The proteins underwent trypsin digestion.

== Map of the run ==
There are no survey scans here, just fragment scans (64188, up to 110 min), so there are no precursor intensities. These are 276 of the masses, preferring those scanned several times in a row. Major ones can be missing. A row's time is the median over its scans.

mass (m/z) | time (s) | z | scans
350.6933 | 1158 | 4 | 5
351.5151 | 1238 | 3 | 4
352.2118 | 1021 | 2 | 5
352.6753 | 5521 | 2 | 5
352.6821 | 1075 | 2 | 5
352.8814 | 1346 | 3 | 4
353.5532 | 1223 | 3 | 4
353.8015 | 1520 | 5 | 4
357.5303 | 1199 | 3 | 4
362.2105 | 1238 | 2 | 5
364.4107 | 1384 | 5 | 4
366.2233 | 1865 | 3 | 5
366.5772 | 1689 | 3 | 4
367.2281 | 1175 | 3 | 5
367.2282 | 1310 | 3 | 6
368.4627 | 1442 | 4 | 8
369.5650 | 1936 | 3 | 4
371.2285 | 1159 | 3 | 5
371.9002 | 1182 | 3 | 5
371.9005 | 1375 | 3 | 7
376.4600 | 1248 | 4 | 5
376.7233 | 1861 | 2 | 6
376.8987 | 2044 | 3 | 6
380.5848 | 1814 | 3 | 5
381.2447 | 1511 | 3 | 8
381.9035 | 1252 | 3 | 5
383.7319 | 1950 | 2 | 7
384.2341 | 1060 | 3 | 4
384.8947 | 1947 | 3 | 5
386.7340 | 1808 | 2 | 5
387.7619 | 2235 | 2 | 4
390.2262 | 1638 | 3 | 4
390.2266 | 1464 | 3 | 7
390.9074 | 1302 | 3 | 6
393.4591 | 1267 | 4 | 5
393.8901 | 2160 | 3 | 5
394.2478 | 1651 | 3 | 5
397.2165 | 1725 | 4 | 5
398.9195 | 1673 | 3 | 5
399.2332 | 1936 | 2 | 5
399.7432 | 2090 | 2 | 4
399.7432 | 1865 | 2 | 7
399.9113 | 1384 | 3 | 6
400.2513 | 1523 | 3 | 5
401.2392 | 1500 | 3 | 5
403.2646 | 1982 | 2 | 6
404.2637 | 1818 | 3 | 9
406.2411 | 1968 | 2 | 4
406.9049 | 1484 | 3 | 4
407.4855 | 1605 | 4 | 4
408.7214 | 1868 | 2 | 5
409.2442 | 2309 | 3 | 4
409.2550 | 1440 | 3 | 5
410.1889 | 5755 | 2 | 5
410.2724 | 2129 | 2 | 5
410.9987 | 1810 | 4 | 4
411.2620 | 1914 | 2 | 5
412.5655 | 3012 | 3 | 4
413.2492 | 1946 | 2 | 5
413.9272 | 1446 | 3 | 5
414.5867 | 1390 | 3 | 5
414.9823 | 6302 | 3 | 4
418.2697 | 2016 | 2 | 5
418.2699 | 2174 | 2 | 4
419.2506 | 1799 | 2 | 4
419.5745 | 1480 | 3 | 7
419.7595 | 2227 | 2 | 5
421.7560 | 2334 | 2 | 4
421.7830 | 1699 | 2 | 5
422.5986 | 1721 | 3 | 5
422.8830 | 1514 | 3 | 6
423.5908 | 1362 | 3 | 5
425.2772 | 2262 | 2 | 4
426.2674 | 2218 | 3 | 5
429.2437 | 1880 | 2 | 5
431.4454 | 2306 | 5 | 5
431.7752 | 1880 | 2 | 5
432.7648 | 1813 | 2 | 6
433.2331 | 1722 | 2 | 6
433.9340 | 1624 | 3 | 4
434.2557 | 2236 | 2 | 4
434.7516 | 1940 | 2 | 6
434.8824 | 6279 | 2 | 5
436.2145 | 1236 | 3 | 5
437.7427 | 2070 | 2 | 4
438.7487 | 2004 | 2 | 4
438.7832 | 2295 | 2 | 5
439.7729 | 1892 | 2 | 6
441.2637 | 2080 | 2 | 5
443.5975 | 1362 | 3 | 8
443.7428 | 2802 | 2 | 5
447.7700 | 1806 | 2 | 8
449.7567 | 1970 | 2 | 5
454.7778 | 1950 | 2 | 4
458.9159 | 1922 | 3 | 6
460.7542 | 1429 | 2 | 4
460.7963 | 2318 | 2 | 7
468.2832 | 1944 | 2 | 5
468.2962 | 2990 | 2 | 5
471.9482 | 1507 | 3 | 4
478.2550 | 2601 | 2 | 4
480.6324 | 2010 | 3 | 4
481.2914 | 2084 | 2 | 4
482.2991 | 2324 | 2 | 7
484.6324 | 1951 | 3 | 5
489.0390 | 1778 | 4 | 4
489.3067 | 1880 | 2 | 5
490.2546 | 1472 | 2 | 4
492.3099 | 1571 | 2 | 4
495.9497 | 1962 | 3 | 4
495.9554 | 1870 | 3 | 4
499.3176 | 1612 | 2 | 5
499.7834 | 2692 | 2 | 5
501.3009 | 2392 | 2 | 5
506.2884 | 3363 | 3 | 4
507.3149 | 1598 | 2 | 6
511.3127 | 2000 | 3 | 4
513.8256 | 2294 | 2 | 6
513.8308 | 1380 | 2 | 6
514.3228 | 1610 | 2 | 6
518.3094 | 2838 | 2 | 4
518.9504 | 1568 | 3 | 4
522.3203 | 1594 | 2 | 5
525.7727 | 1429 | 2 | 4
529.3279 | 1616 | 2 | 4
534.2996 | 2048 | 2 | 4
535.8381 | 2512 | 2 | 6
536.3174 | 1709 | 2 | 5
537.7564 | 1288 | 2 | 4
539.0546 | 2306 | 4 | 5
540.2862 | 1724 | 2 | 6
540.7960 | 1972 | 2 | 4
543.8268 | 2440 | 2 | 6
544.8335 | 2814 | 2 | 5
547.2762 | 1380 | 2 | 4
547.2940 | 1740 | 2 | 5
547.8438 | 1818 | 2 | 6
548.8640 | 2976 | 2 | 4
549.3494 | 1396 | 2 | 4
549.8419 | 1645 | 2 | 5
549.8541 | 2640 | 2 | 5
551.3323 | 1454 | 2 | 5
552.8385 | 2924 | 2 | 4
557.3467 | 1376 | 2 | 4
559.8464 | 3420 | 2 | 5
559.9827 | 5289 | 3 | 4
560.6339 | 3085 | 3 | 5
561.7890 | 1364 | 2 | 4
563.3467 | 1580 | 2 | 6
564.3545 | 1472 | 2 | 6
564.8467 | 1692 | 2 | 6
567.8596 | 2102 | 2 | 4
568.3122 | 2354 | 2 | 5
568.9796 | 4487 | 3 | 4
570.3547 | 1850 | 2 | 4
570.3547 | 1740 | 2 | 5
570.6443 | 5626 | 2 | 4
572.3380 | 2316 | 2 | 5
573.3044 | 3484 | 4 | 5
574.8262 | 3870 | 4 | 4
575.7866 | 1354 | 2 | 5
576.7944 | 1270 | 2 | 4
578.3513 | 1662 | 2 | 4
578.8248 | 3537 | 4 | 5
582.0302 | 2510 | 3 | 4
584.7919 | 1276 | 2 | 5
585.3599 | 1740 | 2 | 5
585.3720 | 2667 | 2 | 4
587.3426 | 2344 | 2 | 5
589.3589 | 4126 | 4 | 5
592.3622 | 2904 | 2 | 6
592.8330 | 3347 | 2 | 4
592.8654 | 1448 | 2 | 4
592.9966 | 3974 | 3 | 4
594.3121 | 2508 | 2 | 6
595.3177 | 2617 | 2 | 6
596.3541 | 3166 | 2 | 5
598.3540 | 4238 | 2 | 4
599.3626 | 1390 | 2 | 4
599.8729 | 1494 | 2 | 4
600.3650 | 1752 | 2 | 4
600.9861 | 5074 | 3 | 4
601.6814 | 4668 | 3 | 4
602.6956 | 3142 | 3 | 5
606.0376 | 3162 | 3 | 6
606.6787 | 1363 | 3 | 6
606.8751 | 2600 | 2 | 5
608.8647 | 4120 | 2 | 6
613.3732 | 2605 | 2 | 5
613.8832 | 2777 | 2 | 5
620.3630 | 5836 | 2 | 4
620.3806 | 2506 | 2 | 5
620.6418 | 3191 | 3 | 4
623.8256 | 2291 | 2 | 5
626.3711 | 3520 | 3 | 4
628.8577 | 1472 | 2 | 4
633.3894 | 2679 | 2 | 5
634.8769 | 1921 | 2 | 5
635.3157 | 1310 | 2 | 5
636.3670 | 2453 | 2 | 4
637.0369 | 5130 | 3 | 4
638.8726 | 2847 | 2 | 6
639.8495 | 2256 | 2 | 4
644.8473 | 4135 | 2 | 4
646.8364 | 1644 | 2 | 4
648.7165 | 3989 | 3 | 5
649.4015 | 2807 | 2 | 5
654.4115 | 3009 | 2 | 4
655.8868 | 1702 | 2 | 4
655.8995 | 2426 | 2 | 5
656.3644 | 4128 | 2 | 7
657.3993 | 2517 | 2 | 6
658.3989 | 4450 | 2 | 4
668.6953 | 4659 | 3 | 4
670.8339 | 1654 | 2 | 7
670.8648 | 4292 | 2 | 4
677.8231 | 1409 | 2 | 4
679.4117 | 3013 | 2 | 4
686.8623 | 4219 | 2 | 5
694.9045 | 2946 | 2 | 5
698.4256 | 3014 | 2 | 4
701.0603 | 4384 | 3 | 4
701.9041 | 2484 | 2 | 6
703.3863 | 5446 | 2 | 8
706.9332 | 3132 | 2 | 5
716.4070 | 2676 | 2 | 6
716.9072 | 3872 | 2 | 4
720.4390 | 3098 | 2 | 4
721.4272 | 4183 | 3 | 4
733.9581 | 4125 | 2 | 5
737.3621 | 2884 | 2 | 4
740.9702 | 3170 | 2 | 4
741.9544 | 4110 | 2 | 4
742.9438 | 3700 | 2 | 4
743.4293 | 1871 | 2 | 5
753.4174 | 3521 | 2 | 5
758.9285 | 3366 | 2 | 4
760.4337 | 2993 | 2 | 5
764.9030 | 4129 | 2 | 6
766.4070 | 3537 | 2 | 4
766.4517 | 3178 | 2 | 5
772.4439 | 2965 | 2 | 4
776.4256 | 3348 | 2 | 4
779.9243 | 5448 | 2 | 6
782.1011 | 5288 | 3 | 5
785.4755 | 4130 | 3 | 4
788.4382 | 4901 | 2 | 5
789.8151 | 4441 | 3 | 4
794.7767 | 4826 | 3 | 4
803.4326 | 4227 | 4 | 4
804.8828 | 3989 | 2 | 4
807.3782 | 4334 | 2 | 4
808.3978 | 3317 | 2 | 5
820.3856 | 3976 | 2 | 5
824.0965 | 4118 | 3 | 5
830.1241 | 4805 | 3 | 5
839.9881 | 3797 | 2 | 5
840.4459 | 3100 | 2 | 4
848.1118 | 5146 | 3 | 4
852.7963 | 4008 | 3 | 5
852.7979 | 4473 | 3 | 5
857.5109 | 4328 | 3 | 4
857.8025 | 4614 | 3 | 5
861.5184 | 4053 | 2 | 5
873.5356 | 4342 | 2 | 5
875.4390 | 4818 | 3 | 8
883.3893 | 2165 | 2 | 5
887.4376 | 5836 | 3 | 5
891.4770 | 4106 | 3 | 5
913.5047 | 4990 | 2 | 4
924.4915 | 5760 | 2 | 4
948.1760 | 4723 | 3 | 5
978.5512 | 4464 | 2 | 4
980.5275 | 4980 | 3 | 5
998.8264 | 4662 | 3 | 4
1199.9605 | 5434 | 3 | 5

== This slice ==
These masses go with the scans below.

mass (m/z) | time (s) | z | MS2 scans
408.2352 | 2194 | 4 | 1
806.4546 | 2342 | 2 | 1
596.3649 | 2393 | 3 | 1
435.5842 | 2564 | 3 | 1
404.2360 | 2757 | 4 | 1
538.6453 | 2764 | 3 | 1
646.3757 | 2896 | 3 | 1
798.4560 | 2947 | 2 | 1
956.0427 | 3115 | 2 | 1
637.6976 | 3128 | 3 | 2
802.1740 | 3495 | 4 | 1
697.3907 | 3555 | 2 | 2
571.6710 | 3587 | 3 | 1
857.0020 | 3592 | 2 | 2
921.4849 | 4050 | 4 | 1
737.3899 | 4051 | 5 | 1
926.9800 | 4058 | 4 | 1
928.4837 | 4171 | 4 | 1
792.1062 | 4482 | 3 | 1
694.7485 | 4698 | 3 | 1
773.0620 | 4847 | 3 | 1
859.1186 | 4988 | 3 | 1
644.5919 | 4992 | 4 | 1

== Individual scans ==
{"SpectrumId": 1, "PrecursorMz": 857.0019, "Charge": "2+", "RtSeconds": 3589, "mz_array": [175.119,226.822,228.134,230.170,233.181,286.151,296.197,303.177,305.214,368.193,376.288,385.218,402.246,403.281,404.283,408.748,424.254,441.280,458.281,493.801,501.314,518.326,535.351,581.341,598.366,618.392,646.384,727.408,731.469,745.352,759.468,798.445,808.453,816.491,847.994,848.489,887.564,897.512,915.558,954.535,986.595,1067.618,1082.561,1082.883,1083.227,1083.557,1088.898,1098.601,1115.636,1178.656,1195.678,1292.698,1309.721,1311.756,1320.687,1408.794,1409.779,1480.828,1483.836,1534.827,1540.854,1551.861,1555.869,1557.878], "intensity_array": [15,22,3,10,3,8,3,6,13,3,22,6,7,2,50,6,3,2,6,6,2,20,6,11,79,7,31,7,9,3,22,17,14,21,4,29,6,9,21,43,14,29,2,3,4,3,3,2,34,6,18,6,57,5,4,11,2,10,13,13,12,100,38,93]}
Interpreted peaks: y1 = 175.119 | int(VQ) = 228.134 | y2-NH3 = 286.151 | int(PVV) = 296.197 | y2 = 303.177 | tag ion = 305.214 | a1 = 376.288 | y3-NH3 = 385.218 | y3 = 402.246 | b1 = 404.283 | int(PVVQ) = 424.254 | y4 = 501.314 | b2 = 518.326 | y5-NH3 = 581.341 | y5 = 598.366 | a3 = 618.392 | b3 = 646.384 | y6 = 727.408 | a4 = 731.469 | b4 = 759.468 | y7 = 798.445 | b5 = 816.491 | prec-H2O(2+) = 847.994 | prec-NH3(2+) = 848.489 | a6 = 887.564 | y8 = 897.512 | b6 = 915.558 | y9 = 954.535 | b7 = 986.595 | y10 = 1067.618 | b8-NH3 = 1098.601 | b8 = 1115.636 | y11-NH3 = 1178.656 | y11 = 1195.678 | y12-NH3 = 1292.698 | y12 = 1309.721 | b10 = 1311.756
Sequence: [TMTpro]-VNQLGVAEPVVQR
Assignment confidence: near certain
Could also be: none in contention

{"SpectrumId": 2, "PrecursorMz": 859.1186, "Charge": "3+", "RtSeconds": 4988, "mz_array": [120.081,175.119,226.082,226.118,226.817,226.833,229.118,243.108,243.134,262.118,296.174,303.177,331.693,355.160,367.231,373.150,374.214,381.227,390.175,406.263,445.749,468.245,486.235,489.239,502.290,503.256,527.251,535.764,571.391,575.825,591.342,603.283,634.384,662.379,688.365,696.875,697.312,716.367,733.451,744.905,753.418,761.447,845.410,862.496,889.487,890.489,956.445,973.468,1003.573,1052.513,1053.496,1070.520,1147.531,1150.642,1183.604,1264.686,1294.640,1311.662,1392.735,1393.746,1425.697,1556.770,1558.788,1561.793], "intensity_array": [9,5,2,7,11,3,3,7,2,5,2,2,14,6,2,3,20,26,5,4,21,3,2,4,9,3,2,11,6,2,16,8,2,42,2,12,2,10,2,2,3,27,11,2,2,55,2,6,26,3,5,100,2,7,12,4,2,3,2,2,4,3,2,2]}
Interpreted peaks: Imm-F = 120.081 | y1 = 175.119 | int(PQ) = 226.118 | int(VE) = 229.118 | int(NQ) = 243.108 | int(EL) = 243.134 | int(FN) = 262.118 | y2 = 303.177 | int(PQE) = 355.160 | y3 = 374.214 | int(FNQ) = 390.175 | b1 = 406.263 | int(LPQE) = 468.245 | y4 = 489.239 | y9-NH3(2+) = 527.251 | y9(2+) = 535.764 | b3 = 591.342 | y5 = 603.283 | a4 = 634.384 | b4 = 662.379 | int(PQELND) = 697.312 | y6 = 716.367 | a5 = 733.451 | b5 = 761.447 | y7 = 845.410 | a6 = 862.496 | b6 = 890.489 | y8-NH3 = 956.445 | y8 = 973.468 | b7 = 1003.573 | y9-H2O = 1052.513 | y9-NH3 = 1053.496 | y9 = 1070.520 | b8 = 1150.642 | y10 = 1183.604 | b9 = 1264.686 | y11-NH3 = 1294.640 | y11 = 1311.662 | b10 = 1392.735 | b10 13C = 1393.746 | y12 = 1425.697
Sequence: [TMTpro]-TGQAVELFNQLPQELNDAQR
Assignment confidence: near certain
Could also be: none in contention

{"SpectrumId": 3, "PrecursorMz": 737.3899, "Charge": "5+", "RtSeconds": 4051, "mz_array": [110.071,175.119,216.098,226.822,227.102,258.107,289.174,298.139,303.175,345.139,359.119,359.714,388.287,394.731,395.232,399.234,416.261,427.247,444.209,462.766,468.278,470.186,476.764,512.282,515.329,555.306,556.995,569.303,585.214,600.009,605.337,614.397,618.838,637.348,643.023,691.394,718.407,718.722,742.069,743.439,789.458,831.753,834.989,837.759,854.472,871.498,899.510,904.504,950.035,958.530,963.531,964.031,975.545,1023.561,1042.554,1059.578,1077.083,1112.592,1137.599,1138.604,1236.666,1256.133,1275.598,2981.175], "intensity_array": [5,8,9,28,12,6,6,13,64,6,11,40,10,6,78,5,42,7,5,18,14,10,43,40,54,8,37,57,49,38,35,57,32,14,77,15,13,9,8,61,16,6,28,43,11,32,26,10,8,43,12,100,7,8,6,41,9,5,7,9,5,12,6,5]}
Interpreted peaks: Imm-H = 110.071 | y1 = 175.119 | int(SQ) = 216.098 | int(EP) = 227.102 | int(QE) = 258.107 | int(PEA) = 298.139 | y3 = 303.175 | int(SQE) = 345.139 | int(AGDD) = 359.119 | b3(2+) = 359.714 | b4(2+) = 395.232 | y4-NH3 = 399.234 | y4 = 416.261 | y8-H2O(2+) = 427.247 | int(SQEV) = 444.209 | b1 = 468.278 | int(PEAGD) = 470.186 | b5(2+) = 476.764 | b6(2+) = 512.282 | y5 = 515.329 | b9(3+) = 556.995 | b7(2+) = 569.303 | int(PEAGDD) = 585.214 | b10(3+) = 600.009 | b2 = 605.337 | y6 = 614.397 | b8(2+) = 618.838 | b11(3+) = 643.023 | int(K[TMTpro]EE) = 691.394 | b14(3+) = 742.069 | y7 = 743.439 | b4 = 789.458 | b9(2+) = 834.989 | b17(3+) = 837.759 | y8-NH3 = 854.472 | y8 = 871.498 | b10(2+) = 899.510 | y9 = 958.530 | b11(2+) = 964.031 | b6 = 1023.561 | y10-NH3 = 1042.554 | y10 = 1059.578 | b13(2+) = 1077.083 | b14(2+) = 1112.592 | b7 = 1137.599 | b7 13C = 1138.604 | b8 = 1236.666 | b17(2+) = 1256.133
Sequence: [TMTpro]-YHLAYANVK[TMTpro]EEPEAGDDITSQEVVLGAR
Assignment confidence: near certain
Could also be: none in contention

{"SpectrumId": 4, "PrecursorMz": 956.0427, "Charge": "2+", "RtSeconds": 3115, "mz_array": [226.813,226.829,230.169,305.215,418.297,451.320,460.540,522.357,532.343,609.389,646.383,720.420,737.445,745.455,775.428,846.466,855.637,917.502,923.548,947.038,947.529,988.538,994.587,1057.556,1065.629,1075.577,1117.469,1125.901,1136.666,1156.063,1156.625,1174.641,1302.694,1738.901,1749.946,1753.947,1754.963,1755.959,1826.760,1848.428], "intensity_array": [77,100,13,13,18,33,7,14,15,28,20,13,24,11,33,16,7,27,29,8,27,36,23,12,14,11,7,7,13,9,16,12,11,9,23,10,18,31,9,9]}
Interpreted peaks: tag ion = 305.215 | b1 = 418.297 | y1 = 451.320 | y2 = 522.357 | b2 = 532.343 | y3 = 609.389 | b3 = 646.383 | y4-NH3 = 720.420 | y4 = 737.445 | b4 = 775.428 | b5 = 846.466 | b6 = 917.502 | y6 = 923.548 | prec-H2O(2+) = 947.038 | prec-NH3(2+) = 947.529 | b7 = 988.538 | y7 = 994.587 | b8-H2O = 1057.556 | y8 = 1065.629 | b8 = 1075.577 | y9 = 1136.666 | b9-H2O = 1156.625 | b9 = 1174.641 | b10 = 1302.694
Sequence: [TMTpro]-LNNEAAASVQSAK[TMTpro]
Assignment confidence: near certain
Could also be: none in contention

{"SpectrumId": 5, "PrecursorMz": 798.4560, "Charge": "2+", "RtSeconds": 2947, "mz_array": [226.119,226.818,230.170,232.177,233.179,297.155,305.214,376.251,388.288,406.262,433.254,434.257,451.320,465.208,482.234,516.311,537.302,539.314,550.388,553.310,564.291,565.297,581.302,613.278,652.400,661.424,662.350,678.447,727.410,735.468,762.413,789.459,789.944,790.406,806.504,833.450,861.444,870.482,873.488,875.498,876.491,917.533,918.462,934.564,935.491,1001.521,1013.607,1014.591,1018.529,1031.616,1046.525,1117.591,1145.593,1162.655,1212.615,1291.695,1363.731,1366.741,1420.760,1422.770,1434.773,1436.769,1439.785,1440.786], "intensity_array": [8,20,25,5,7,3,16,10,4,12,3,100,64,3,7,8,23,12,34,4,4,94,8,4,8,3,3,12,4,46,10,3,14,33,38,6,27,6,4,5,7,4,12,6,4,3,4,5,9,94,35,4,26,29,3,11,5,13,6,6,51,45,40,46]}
Interpreted peaks: int(PQ) = 226.119 | int(PQA) = 297.155 | tag ion = 305.214 | a1 = 406.262 | b1 = 434.257 | y1 = 451.320 | int(PQAGQ) = 482.234 | y7(2+) = 516.311 | a2 = 537.302 | y2 = 550.388 | b2 = 565.297 | int(PQAGQV) = 581.302 | y3-NH3 = 661.424 | b3 = 662.350 | y3 = 678.447 | y4 = 735.468 | a4 = 762.413 | prec-NH3(2+) = 789.944 | b4 = 790.406 | y5 = 806.504 | a5 = 833.450 | b5 = 861.444 | y6-NH3 = 917.533 | b6 = 918.462 | y6 = 934.564 | y7-NH3 = 1014.591 | a7 = 1018.529 | y7 = 1031.616 | b7 = 1046.525 | b8 = 1145.593 | y8 = 1162.655
Sequence: [TMTpro]-EMPQAGQVK[TMTpro]
Assignment confidence: near certain
Could also be: none in contention

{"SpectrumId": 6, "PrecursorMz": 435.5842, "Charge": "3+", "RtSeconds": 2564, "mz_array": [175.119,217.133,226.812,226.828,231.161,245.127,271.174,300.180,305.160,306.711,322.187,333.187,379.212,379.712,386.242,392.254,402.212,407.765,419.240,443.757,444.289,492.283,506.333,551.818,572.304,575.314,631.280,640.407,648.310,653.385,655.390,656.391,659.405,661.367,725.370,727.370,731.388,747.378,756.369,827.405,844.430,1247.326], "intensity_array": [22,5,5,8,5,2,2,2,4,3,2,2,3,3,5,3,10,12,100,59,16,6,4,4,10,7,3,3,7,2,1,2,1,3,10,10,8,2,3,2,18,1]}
Interpreted peaks: y1 = 175.119 | int(PF-CO) = 217.133 | b1(2+) = 231.161 | int(PF) = 245.127 | b2-NH3(2+) = 271.174 | y2-NH3 = 305.160 | y2 = 322.187 | b4(2+) = 386.242 | y3-NH3 = 402.212 | y3 = 419.240 | b5(2+) = 443.757 | b6(2+) = 492.283 | y5-NH3 = 631.280 | b3-NH3 = 640.407 | y5 = 648.310 | y6 = 747.378 | y7-NH3 = 827.405 | y7 = 844.430
Sequence: [TMTpro]-RPVNDPFR
Assignment confidence: near certain
Could also be: none in contention

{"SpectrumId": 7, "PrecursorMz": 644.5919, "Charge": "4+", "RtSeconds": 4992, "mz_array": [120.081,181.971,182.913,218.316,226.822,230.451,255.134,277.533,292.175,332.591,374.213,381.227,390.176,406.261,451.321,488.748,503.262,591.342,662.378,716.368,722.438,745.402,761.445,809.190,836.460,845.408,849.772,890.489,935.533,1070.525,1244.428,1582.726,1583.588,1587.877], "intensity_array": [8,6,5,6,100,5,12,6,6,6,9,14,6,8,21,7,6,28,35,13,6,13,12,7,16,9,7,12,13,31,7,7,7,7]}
Same neutral mass as scan 2, in a different charge state and at about the same time. The peaks in common include that scan's b3, b4, b5, b6, y3, y6, y7 and y9.
Interpreted peaks: Imm-F = 120.081 | y3 = 374.213 | int(FNQ) = 390.176 | b1 = 406.261 | int(LFNQ) = 503.262 | b3 = 591.342 | b4 = 662.378 | y6 = 716.368 | b5 = 761.445 | y7 = 845.408 | b6 = 890.489 | y9 = 1070.525
Sequence: [TMTpro]-TGQAVELFNQLPQELNDAQR
Assignment confidence: very likely
Could also be: none in contention

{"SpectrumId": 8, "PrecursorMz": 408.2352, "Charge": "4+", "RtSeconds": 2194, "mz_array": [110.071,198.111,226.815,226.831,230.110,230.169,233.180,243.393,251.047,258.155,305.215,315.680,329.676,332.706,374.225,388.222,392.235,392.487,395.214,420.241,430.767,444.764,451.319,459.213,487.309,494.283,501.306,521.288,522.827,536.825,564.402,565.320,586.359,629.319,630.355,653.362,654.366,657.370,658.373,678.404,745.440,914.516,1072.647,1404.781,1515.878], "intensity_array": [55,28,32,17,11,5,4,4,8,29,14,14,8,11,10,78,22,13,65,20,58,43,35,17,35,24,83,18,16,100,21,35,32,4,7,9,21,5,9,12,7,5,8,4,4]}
Interpreted peaks: Imm-H = 110.071 | y3-CH4SO(2+) = 198.111 | y3(2+) = 230.110 | y2-CH4SO = 258.155 | tag ion = 305.215 | b3-NH3(2+) = 315.680 | b4(2+) = 388.222 | prec-CH4SO(4+) = 392.235 | prec-CH4SO(4+) 13C = 392.487 | y3-CH4SO = 395.214 | b5(2+) = 444.764 | y3 = 459.213 | y4-CH4SO = 494.283 | b6(2+) = 501.306 | b7(2+) = 536.825 | y5-CH4SO = 565.320 | b8(2+) = 586.359 | y5 = 629.319 | b3-NH3 = 630.355 | y6-CH4SO = 678.404 | b7 = 1072.647
Sequence: [TMTpro]-GREQILAVHM[Oxidation]R
Assignment confidence: very likely
Could also be: none in contention

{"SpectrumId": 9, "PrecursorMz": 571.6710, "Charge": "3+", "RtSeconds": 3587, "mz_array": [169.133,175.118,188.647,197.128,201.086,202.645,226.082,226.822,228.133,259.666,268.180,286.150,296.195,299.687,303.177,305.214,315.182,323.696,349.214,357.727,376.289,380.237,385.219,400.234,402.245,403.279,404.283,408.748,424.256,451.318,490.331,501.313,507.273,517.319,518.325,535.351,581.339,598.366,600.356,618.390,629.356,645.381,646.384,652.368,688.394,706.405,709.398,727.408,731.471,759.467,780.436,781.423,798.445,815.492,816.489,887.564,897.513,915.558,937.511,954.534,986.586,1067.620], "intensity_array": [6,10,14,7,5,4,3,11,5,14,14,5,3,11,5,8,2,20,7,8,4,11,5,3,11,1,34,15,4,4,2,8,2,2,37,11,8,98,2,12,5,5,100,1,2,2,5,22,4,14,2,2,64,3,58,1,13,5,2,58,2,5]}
Same neutral mass as scan 1, in a different charge state and at about the same time. The peaks in common include that scan's y3, y4, y5, y6, y7, y8, y9 and y10.
Interpreted peaks: int(PV-CO) = 169.133 | y1 = 175.118 | int(PV) = 197.128 | int(AE) = 201.086 | int(VQ) = 228.133 | y2-NH3 = 286.150 | int(PVV) = 296.195 | y5(2+) = 299.687 | y2 = 303.177 | tag ion = 305.214 | a1 = 376.289 | y3-NH3 = 385.219 | y3 = 402.245 | b1 = 404.283 | int(PVVQ) = 424.256 | a2 = 490.331 | y4 = 501.313 | b2 = 518.325 | y5-NH3 = 581.339 | y5 = 598.366 | a3 = 618.390 | b3-NH3 = 629.356 | b3 = 646.384 | y6-H2O = 709.398 | y6 = 727.408 | a4 = 731.471 | b4 = 759.467 | y7-H2O = 780.436 | y7-NH3 = 781.423 | y7 = 798.445 | b5 = 816.489 | a6 = 887.564 | y8 = 897.513 | b6 = 915.558 | y9-NH3 = 937.511 | y9 = 954.534 | b7 = 986.586 | y10 = 1067.620
Sequence: [TMTpro]-VNQLGVAEPVVQR
Assignment confidence: near certain
Could also be: none in contention

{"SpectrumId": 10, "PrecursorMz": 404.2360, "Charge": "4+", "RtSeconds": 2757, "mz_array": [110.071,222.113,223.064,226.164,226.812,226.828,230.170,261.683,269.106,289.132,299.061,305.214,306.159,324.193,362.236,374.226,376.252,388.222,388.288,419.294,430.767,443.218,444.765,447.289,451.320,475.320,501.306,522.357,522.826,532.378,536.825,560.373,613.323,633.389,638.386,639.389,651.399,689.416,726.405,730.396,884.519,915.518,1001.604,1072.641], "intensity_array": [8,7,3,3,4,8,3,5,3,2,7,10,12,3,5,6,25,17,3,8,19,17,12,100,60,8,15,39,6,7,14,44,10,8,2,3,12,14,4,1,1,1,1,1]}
Compared with scan 8, the neutral mass is about 16.00 Da lighter. Shared peaks include scan 8's b4(2+), b5(2+), b6(2+), b7 and b7(2+). Moved by the same mass, divided by the ion's charge: scan 8's y3 to 443.218, y3(2+) to 222.113, y5 to 613.323.
Interpreted peaks: Imm-H = 110.071 | y3(2+) = 222.113 | y2-NH3 = 289.132 | tag ion = 305.214 | y2 = 306.159 | b3(2+) = 324.193 | b1 = 362.236 | b4(2+) = 388.222 | y3 = 443.218 | b5(2+) = 444.765 | b6(2+) = 501.306 | b7(2+) = 536.825 | y5 = 613.323 | y6 = 726.405 | b6 = 1001.604 | b7 = 1072.641
Sequence: [TMTpro]-GREQILAVHMR
Assignment confidence: near certain
Could also be: none in contention

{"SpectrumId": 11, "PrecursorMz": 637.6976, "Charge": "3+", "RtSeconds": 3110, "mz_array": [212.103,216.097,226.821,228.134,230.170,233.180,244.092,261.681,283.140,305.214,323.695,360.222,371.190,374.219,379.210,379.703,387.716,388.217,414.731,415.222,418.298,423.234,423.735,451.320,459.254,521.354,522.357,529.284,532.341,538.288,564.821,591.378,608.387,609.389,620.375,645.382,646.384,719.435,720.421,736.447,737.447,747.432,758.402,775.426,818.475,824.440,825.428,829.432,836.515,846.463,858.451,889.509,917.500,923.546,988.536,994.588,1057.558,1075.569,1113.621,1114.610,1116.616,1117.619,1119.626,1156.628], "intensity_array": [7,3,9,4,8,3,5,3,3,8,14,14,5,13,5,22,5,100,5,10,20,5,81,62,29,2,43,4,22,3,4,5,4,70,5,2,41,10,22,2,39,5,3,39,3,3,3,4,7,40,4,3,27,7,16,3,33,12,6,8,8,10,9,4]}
Same neutral mass as scan 4, in a different charge state and at about the same time. Shared peaks include that scan's b7, b8, y1, y2, y3, y4, y6 and y7.
Interpreted peaks: int(QS) = 216.097 | int(VQ) = 228.134 | int(NE) = 244.092 | y2(2+) = 261.681 | tag ion = 305.214 | y4-H2O(2+) = 360.222 | b1 = 418.298 | y1 = 451.320 | y2 = 522.357 | b2 = 532.341 | y3-H2O = 591.378 | y3 = 609.389 | b3 = 646.384 | y4-H2O = 719.435 | y4-NH3 = 720.421 | y4 = 737.447 | a4 = 747.432 | b4-NH3 = 758.402 | b4 = 775.426 | b5-NH3 = 829.432 | y5 = 836.515 | b5 = 846.463 | a6 = 889.509 | b6 = 917.500 | y6 = 923.546 | b7 = 988.536 | y7 = 994.588 | b8-H2O = 1057.558 | b8 = 1075.569 | y9-NH3 = 1119.626 | b9-H2O = 1156.628
Sequence: [TMTpro]-LNNEAAASVQSAK[TMTpro]
Assignment confidence: near certain
Could also be: none in contention

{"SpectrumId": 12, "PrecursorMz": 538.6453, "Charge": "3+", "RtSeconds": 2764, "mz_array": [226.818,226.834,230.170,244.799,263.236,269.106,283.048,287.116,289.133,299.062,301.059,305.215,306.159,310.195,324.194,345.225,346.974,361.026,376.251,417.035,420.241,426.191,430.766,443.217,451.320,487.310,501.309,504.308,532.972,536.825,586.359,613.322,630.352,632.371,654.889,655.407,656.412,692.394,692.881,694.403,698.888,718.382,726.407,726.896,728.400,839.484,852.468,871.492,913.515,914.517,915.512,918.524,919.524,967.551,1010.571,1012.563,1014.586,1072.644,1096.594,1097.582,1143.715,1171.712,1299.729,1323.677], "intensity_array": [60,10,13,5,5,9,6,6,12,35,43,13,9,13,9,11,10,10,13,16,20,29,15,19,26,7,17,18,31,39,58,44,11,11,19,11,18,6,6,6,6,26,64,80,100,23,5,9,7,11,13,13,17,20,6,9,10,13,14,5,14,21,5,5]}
The same neutral mass as scan 10, in a different charge state and at about the same time. Recurring here: that scan's b3(2+), b6(2+), b7, b7(2+), y2, y3, y5 and y6.
Interpreted peaks: y2-NH3 = 289.133 | tag ion = 305.215 | y2 = 306.159 | b3(2+) = 324.194 | y3-NH3 = 426.191 | y3 = 443.217 | b6(2+) = 501.309 | prec-NH3(3+) = 532.972 | b7(2+) = 536.825 | b8(2+) = 586.359 | y5 = 613.322 | b3-NH3 = 630.352 | b9(2+) = 654.889 | y6 = 726.407 | y7 = 839.484 | b5-NH3 = 871.492 | y8 = 967.551 | b7 = 1072.644 | y9 = 1096.594 | a8 = 1143.715 | b8 = 1171.712
Sequence: [TMTpro]-GREQILAVHMR
Assignment confidence: near certain
Could also be: none in contention

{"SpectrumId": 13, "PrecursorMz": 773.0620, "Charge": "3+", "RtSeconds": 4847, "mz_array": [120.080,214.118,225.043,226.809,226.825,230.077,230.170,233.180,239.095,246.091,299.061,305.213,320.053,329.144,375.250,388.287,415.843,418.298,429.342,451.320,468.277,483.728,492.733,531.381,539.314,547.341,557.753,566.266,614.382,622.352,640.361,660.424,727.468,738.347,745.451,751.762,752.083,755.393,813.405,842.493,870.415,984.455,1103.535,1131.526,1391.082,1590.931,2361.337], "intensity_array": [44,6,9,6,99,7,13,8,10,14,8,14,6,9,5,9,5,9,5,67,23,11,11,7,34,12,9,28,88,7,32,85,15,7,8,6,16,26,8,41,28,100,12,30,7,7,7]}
Interpreted peaks: Imm-F = 120.080 | int(NV) = 214.118 | int(DN) = 230.077 | int(MN) = 246.091 | tag ion = 305.213 | int(NVD) = 329.144 | y1 = 451.320 | b1 = 468.277 | b2 = 539.314 | y2 = 614.382 | b3-H2O = 622.352 | b3 = 640.361 | y3 = 727.468 | b4 = 755.393 | y4 = 842.493 | b5 = 870.415 | b6 = 984.455 | a7 = 1103.535 | b7 = 1131.526
Sequence: [TMTpro]-YATDDNFMNVDIYK[TMTpro]
Assignment confidence: near certain
Could also be: none in contention

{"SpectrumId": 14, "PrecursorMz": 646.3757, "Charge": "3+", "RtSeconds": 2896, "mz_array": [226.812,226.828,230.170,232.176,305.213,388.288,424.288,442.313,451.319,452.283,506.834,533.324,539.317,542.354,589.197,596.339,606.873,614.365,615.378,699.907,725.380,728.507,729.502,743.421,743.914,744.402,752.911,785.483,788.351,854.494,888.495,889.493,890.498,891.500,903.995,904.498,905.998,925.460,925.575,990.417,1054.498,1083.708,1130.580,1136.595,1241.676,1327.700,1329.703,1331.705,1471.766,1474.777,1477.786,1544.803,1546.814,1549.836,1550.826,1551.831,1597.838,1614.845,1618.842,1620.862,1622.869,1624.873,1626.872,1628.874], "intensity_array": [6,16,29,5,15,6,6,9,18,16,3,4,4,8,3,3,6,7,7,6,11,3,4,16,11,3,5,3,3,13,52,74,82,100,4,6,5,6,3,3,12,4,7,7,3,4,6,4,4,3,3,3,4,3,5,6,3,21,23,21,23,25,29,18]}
Interpreted peaks: tag ion = 305.213 | a1 = 424.288 | y2(2+) = 442.313 | y1 = 451.319 | b1 = 452.283 | y3(2+) = 506.834 | b2 = 539.317 | y4(2+) = 542.354 | b3 = 596.339 | y5(2+) = 606.873 | y7(2+) = 699.907 | b4 = 725.380 | y8(2+) = 743.421 | b8(2+) = 743.914 | b6 = 925.460 | b7 = 1054.498 | y4 = 1083.708
Sequence: [TMTpro]-FSGEEAEK[TMTpro]K[TMTpro]
Assignment confidence: near certain
Could also be: none in contention

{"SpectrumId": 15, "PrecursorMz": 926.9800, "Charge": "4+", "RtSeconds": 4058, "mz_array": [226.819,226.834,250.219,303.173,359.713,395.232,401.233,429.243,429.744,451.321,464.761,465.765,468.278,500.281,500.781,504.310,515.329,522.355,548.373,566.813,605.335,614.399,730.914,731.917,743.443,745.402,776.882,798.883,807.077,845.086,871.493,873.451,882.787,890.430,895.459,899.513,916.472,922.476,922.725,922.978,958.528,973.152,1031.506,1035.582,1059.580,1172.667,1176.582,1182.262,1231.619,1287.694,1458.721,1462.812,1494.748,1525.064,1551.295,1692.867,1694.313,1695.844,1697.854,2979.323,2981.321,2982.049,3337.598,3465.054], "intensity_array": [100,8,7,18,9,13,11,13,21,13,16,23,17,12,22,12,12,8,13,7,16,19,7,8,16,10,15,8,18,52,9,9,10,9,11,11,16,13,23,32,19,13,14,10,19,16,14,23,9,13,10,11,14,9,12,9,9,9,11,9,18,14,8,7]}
Against scan 3, this peptide measures about 21.98 Da heavier. The peaks in common include scan 3's b10(2+), y3, y5, y6, y7, y8, y9 and y10. Moved by the same mass, divided by the ion's charge: that scan's b17(3+) to 845.086.
Interpreted peaks: y3 = 303.173 | b3(2+) = 359.713 | b4(2+) = 395.232 | b1 = 468.278 | y5 = 515.329 | b2 = 605.335 | y6 = 614.399 | y7 = 743.443 | y15(2+) = 776.882 | b17(3+) = 845.086 | y8 = 871.493 | b18(3+) = 882.787 | b10(2+) = 899.513 | b19(3+) = 916.472 | prec-H2O(4+) = 922.476 | prec-NH3(4+) = 922.725 | prec-NH3(4+) 13C = 922.978 | y9 = 958.528 | y10 = 1059.580 | y11 = 1172.667 | y12 = 1287.694 | y24(2+) = 1458.721 | b25-H2O(2+) = 1692.867
Sequence: [TMTpro]-YHLAYANVK[TMTpro]EEPEAGDDITSQEVVLGAR with a sodium ion in place of a proton (+21.982 Da); the site is not settled
Assignment confidence: very likely
Could also be: none in contention

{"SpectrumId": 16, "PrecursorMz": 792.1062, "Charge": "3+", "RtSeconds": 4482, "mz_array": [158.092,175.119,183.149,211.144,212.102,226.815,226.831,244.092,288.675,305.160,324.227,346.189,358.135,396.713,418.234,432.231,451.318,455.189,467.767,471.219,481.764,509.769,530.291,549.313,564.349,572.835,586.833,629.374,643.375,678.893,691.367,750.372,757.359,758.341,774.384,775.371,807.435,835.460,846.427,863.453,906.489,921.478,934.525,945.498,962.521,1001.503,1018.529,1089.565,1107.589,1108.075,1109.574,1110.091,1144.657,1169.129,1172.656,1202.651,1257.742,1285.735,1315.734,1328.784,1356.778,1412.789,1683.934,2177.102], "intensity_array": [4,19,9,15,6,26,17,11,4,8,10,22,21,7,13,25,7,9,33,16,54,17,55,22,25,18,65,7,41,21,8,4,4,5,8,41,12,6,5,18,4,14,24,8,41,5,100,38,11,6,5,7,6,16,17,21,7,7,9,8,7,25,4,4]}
Interpreted peaks: y1-NH3 = 158.092 | y1 = 175.119 | int(PL-CO) = 183.149 | int(PL) = 211.144 | int(PN) = 212.102 | int(QD) = 244.092 | b2(2+) = 288.675 | int(PLL) = 324.227 | b3(2+) = 346.189 | int(NQD) = 358.135 | b4(2+) = 396.713 | b5(2+) = 432.231 | int(PNQD) = 455.189 | int(NQDI) = 471.219 | b6(2+) = 481.764 | y8(2+) = 509.769 | b7(2+) = 530.291 | y4 = 564.349 | b8(2+) = 586.833 | b9(2+) = 643.375 | b10(2+) = 678.893 | b3 = 691.367 | y6 = 807.435 | a5 = 835.460 | b5-NH3 = 846.427 | b5 = 863.453 | y7 = 921.478 | a6 = 934.525 | b6-NH3 = 945.498 | b6 = 962.521 | y8-NH3 = 1001.503 | y8 = 1018.529 | y9 = 1089.565 | a8 = 1144.657 | b8 = 1172.656 | y10 = 1202.651 | a9 = 1257.742 | b9 = 1285.735 | y11 = 1315.734 | a10 = 1328.784 | b10 = 1356.778 | y12 = 1412.789 | y15 = 1683.934
Sequence: [TMTpro]-RDDTAVPLLAPNQDIYLR
Assignment confidence: near certain
Could also be: none in contention

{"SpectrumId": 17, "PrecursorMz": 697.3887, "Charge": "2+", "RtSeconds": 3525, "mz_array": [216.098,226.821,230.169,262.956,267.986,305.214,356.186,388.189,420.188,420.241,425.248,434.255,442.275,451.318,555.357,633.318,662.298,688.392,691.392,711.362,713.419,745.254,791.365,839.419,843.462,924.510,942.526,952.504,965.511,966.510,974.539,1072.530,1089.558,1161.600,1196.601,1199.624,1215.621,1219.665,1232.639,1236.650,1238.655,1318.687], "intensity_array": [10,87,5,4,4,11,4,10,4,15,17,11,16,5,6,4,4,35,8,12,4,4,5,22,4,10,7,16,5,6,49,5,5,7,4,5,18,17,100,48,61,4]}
Interpreted peaks: tag ion = 305.214 | int(YQQ) = 420.188 | b1 = 420.241 | y4-NH3 = 425.248 | y4 = 442.275 | y5 = 555.357 | prec-H2O(2+) = 688.392 | b3 = 711.362 | b4 = 839.419 | a5 = 924.510 | b5 = 952.504 | y8 = 974.539 | b7-NH3 = 1089.558 | b8 = 1219.665
Sequence: [TMTpro]-DYQQLPGLR
Assignment confidence: very likely
Could also be: none in contention

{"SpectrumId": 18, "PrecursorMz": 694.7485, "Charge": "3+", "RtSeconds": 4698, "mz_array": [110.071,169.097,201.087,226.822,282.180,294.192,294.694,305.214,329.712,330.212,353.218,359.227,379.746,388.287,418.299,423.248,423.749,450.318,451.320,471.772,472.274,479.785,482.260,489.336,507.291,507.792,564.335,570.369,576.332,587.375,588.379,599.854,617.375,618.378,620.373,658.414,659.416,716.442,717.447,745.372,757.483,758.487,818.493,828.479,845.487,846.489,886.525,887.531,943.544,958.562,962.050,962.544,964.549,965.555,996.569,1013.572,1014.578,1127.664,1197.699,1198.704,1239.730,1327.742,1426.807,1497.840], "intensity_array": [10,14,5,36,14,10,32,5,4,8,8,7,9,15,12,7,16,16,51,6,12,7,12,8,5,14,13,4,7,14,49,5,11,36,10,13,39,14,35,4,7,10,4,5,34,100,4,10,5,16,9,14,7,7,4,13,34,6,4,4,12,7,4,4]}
Interpreted peaks: no assignments
Sequence: no reliable match

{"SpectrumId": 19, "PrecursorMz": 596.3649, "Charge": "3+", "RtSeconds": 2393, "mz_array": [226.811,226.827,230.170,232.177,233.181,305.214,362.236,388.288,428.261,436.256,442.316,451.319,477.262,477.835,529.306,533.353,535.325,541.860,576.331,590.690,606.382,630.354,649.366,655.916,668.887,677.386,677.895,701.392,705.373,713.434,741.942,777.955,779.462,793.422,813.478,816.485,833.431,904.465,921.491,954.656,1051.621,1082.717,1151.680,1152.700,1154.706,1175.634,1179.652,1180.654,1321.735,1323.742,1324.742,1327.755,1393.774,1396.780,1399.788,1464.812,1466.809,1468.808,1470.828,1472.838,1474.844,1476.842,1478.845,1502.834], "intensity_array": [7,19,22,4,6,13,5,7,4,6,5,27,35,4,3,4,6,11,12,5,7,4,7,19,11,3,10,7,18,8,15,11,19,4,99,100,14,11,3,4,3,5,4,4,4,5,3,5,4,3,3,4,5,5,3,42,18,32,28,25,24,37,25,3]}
Interpreted peaks: tag ion = 305.214 | b1 = 362.236 | y2(2+) = 442.316 | y1 = 451.319 | b2 = 477.262 | y3(2+) = 477.835 | y4-NH3(2+) = 533.353 | y4(2+) = 541.860 | b3 = 576.331 | prec-NH3(3+) = 590.690 | y5(2+) = 606.382 | y6(2+) = 655.916 | b7(2+) = 668.887 | b4 = 705.373 | y7(2+) = 713.434 | b5 = 833.431 | b6 = 904.465 | y3 = 954.656 | y4 = 1082.717
Sequence: [TMTpro]-GDVEQAK[TMTpro]K[TMTpro]
Assignment confidence: near certain
Could also be: none in contention

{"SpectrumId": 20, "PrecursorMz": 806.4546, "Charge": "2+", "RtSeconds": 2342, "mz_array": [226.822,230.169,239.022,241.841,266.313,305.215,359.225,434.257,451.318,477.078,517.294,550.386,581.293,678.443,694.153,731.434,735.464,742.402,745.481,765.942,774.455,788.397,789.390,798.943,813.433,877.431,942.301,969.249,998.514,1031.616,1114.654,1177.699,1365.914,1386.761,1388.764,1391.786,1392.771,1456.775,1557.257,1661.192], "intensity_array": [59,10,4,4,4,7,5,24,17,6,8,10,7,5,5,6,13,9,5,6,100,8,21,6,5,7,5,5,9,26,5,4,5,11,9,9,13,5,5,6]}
Compared with scan 5, the neutral mass is about 16.00 Da heavier. Recurring here: that scan's b1, y1, y2, y3, y4 and y7. Moved by the same mass: that scan's b2 to 581.293, b5 to 877.431.
Interpreted peaks: tag ion = 305.215 | b1 = 434.257 | y1 = 451.318 | b2-CH4SO = 517.294 | y2 = 550.386 | b2 = 581.293 | y3 = 678.443 | y4 = 735.464 | b4-CH4SO = 742.402 | prec-CH4SO(2+) = 774.455 | b4-H2O = 788.397 | b5 = 877.431 | b7-CH4SO = 998.514 | y7 = 1031.616 | y8-CH4SO = 1114.654
Sequence: [TMTpro]-EM[Oxidation]PQAGQVK[TMTpro]
Assignment confidence: near certain
Could also be: none in contention

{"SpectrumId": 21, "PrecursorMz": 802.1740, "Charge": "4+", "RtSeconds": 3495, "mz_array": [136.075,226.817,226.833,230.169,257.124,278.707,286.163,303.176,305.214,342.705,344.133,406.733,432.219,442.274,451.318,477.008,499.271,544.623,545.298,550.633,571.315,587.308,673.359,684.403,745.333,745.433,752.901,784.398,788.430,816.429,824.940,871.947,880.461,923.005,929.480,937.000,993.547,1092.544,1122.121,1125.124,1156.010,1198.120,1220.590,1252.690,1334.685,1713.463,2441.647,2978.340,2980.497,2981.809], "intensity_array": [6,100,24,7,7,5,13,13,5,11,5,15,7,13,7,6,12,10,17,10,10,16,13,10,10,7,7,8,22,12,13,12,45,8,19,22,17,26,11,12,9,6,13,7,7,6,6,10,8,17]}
Interpreted peaks: Imm-Y = 136.075 | int(QQ) = 257.124 | b2(2+) = 286.163 | y2 = 303.176 | tag ion = 305.214 | b3(2+) = 342.705 | b4(2+) = 406.733 | y3 = 432.219 | b1 = 442.274 | b6(2+) = 499.271 | b12(3+) = 544.623 | y4 = 545.298 | b2 = 571.315 | b13(3+) = 587.308 | y5 = 673.359 | b3 = 684.403 | y6-NH3 = 784.398 | b12(2+) = 816.429 | b13-NH3(2+) = 871.947 | b13(2+) = 880.461 | y7 = 929.480 | b14(2+) = 937.000 | b15(2+) = 993.547 | y8 = 1092.544 | y9 = 1220.590 | b9 = 1252.690
Sequence: [TMTpro]-HELQGQIAAHNQQIIQYQQQIEQR
Assignment confidence: near certain
Could also be: none in contention

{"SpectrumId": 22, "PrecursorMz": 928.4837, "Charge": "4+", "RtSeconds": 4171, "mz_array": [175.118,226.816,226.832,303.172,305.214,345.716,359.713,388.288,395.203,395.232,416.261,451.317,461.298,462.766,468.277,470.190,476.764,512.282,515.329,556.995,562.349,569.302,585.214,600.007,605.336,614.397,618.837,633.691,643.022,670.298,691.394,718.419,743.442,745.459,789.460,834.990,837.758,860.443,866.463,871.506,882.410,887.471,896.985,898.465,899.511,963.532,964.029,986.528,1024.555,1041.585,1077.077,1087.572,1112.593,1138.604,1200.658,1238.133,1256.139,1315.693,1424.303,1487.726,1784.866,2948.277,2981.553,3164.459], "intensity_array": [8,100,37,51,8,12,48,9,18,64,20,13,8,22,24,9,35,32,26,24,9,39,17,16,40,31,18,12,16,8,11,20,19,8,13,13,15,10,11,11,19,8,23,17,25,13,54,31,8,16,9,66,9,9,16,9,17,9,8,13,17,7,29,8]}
Relative to scan 3, the neutral mass is about 27.99 Da heavier. Recurring here: that scan's b17(2+), b17(3+), y1, y4, y5, y6, y7 and y8. Moved by the same mass: that scan's y9 to 986.528, y10 to 1087.572.
Interpreted peaks: y1 = 175.118 | tag ion = 305.214 | b3(2+) = 359.713 | b4(2+) = 395.232 | y4 = 416.261 | b1 = 468.277 | int(PEAGD) = 470.190 | b5(2+) = 476.764 | b6(2+) = 512.282 | y5 = 515.329 | b9(3+) = 556.995 | int(K[TMTpro]E) = 562.349 | b7(2+) = 569.302 | int(PEAGDD) = 585.214 | b10(3+) = 600.007 | b2 = 605.336 | y6 = 614.397 | b8(2+) = 618.837 | b11(3+) = 643.022 | int(K[TMTpro]EE) = 691.394 | b3 = 718.419 | y7 = 743.442 | b4 = 789.460 | b9(2+) = 834.990 | b17(3+) = 837.758 | y8 = 871.506 | b10(2+) = 899.511 | b11(2+) = 964.029 | y9 = 986.528 | b13(2+) = 1077.077 | y10 = 1087.572 | b14(2+) = 1112.593 | y11 = 1200.658 | y20(2+) = 1238.133 | b17(2+) = 1256.139 | y12 = 1315.693 | y14 = 1487.726 | y17 = 1784.866
Sequence: [TMTpro]-YHLAYANVK[TMTpro]EEPEAGDDITS[Formyl]QEVVLGAR
Assignment confidence: very likely
Could also be: none in contention

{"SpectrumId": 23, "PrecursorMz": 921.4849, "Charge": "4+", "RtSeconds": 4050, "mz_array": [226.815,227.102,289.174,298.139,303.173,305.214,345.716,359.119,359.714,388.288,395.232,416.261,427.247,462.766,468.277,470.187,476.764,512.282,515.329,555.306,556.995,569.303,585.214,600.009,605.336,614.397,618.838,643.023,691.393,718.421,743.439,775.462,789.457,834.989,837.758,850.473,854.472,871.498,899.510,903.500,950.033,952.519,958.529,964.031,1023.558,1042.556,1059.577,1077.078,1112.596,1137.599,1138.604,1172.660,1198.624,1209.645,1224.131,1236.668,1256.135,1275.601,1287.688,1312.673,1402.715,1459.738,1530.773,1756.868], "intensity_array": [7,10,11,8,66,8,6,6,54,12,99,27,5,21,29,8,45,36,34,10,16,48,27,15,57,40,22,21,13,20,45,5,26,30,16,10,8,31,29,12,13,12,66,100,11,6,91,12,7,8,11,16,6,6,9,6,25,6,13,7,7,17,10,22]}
The same neutral mass as scan 3, at another charge and at about the same time. Recurring here: that scan's b17(3+), y4, y5, y6, y7, y8, y9 and y10.
Interpreted peaks: int(EP) = 227.102 | int(PEA) = 298.139 | tag ion = 305.214 | int(AGDD) = 359.119 | b3(2+) = 359.714 | b4(2+) = 395.232 | y4 = 416.261 | y8-H2O(2+) = 427.247 | b1 = 468.277 | int(PEAGD) = 470.187 | b5(2+) = 476.764 | b6(2+) = 512.282 | y5 = 515.329 | b9(3+) = 556.995 | b7(2+) = 569.303 | int(PEAGDD) = 585.214 | b10(3+) = 600.009 | b2 = 605.336 | y6 = 614.397 | b8(2+) = 618.838 | b11(3+) = 643.023 | int(K[TMTpro]EE) = 691.393 | b3 = 718.421 | y7 = 743.439 | int(NVK[TMTpro]E) = 775.462 | b4 = 789.457 | b9(2+) = 834.989 | b17(3+) = 837.758 | y8-NH3 = 854.472 | y8 = 871.498 | b10(2+) = 899.510 | b5 = 952.519 | y9 = 958.529 | b11(2+) = 964.031 | b6 = 1023.558 | y10-NH3 = 1042.556 | y10 = 1059.577 | b13(2+) = 1077.078 | b14(2+) = 1112.596 | b7 = 1137.599 | b7 13C = 1138.604 | y11 = 1172.660 | b16(2+) = 1198.624 | y20(2+) = 1224.131 | b8 = 1236.668 | b17(2+) = 1256.135 | y12 = 1287.688 | b18(2+) = 1312.673 | y13 = 1402.715 | y14 = 1459.738 | y15 = 1530.773 | y17 = 1756.868
Sequence: [TMTpro]-YHLAYANVK[TMTpro]EEPEAGDDITSQEVVLGAR
Assignment confidence: near certain
Could also be: none in contention

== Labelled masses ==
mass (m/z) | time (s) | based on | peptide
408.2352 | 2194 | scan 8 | [TMTpro]-GREQILAVHM[Oxidation]R
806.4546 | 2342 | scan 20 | [TMTpro]-EM[Oxidation]PQAGQVK[TMTpro]
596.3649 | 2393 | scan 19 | [TMTpro]-GDVEQAK[TMTpro]K[TMTpro]
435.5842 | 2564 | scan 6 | [TMTpro]-RPVNDPFR
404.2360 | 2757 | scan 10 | [TMTpro]-GREQILAVHMR
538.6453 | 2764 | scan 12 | [TMTpro]-GREQILAVHMR
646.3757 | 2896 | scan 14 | [TMTpro]-FSGEEAEK[TMTpro]K[TMTpro]
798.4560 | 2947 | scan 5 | [TMTpro]-EMPQAGQVK[TMTpro]
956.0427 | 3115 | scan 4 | [TMTpro]-LNNEAAASVQSAK[TMTpro]
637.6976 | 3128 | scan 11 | [TMTpro]-LNNEAAASVQSAK[TMTpro]
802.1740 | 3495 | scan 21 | [TMTpro]-HELQGQIAAHNQQIIQYQQQIEQR
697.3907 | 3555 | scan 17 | [TMTpro]-DYQQLPGLR
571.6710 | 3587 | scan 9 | [TMTpro]-VNQLGVAEPVVQR
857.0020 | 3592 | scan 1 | [TMTpro]-VNQLGVAEPVVQR
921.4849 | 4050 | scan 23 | [TMTpro]-YHLAYANVK[TMTpro]EEPEAGDDITSQEVVLGAR
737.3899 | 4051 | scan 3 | [TMTpro]-YHLAYANVK[TMTpro]EEPEAGDDITSQEVVLGAR
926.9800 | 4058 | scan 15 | [TMTpro]-YHLAYANVK[TMTpro]EEPEAGDDITSQEVVLGAR plus a sodium ion in place of a proton (+21.982 Da), site not determined
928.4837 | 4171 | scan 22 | [TMTpro]-YHLAYANVK[TMTpro]EEPEAGDDITS[Formyl]QEVVLGAR
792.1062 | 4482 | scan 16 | [TMTpro]-RDDTAVPLLAPNQDIYLR
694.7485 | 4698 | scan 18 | no label
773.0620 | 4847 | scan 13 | [TMTpro]-YATDDNFMNVDIYK[TMTpro]
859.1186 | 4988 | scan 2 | [TMTpro]-TGQAVELFNQLPQELNDAQR
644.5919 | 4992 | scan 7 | [TMTpro]-TGQAVELFNQLPQELNDAQR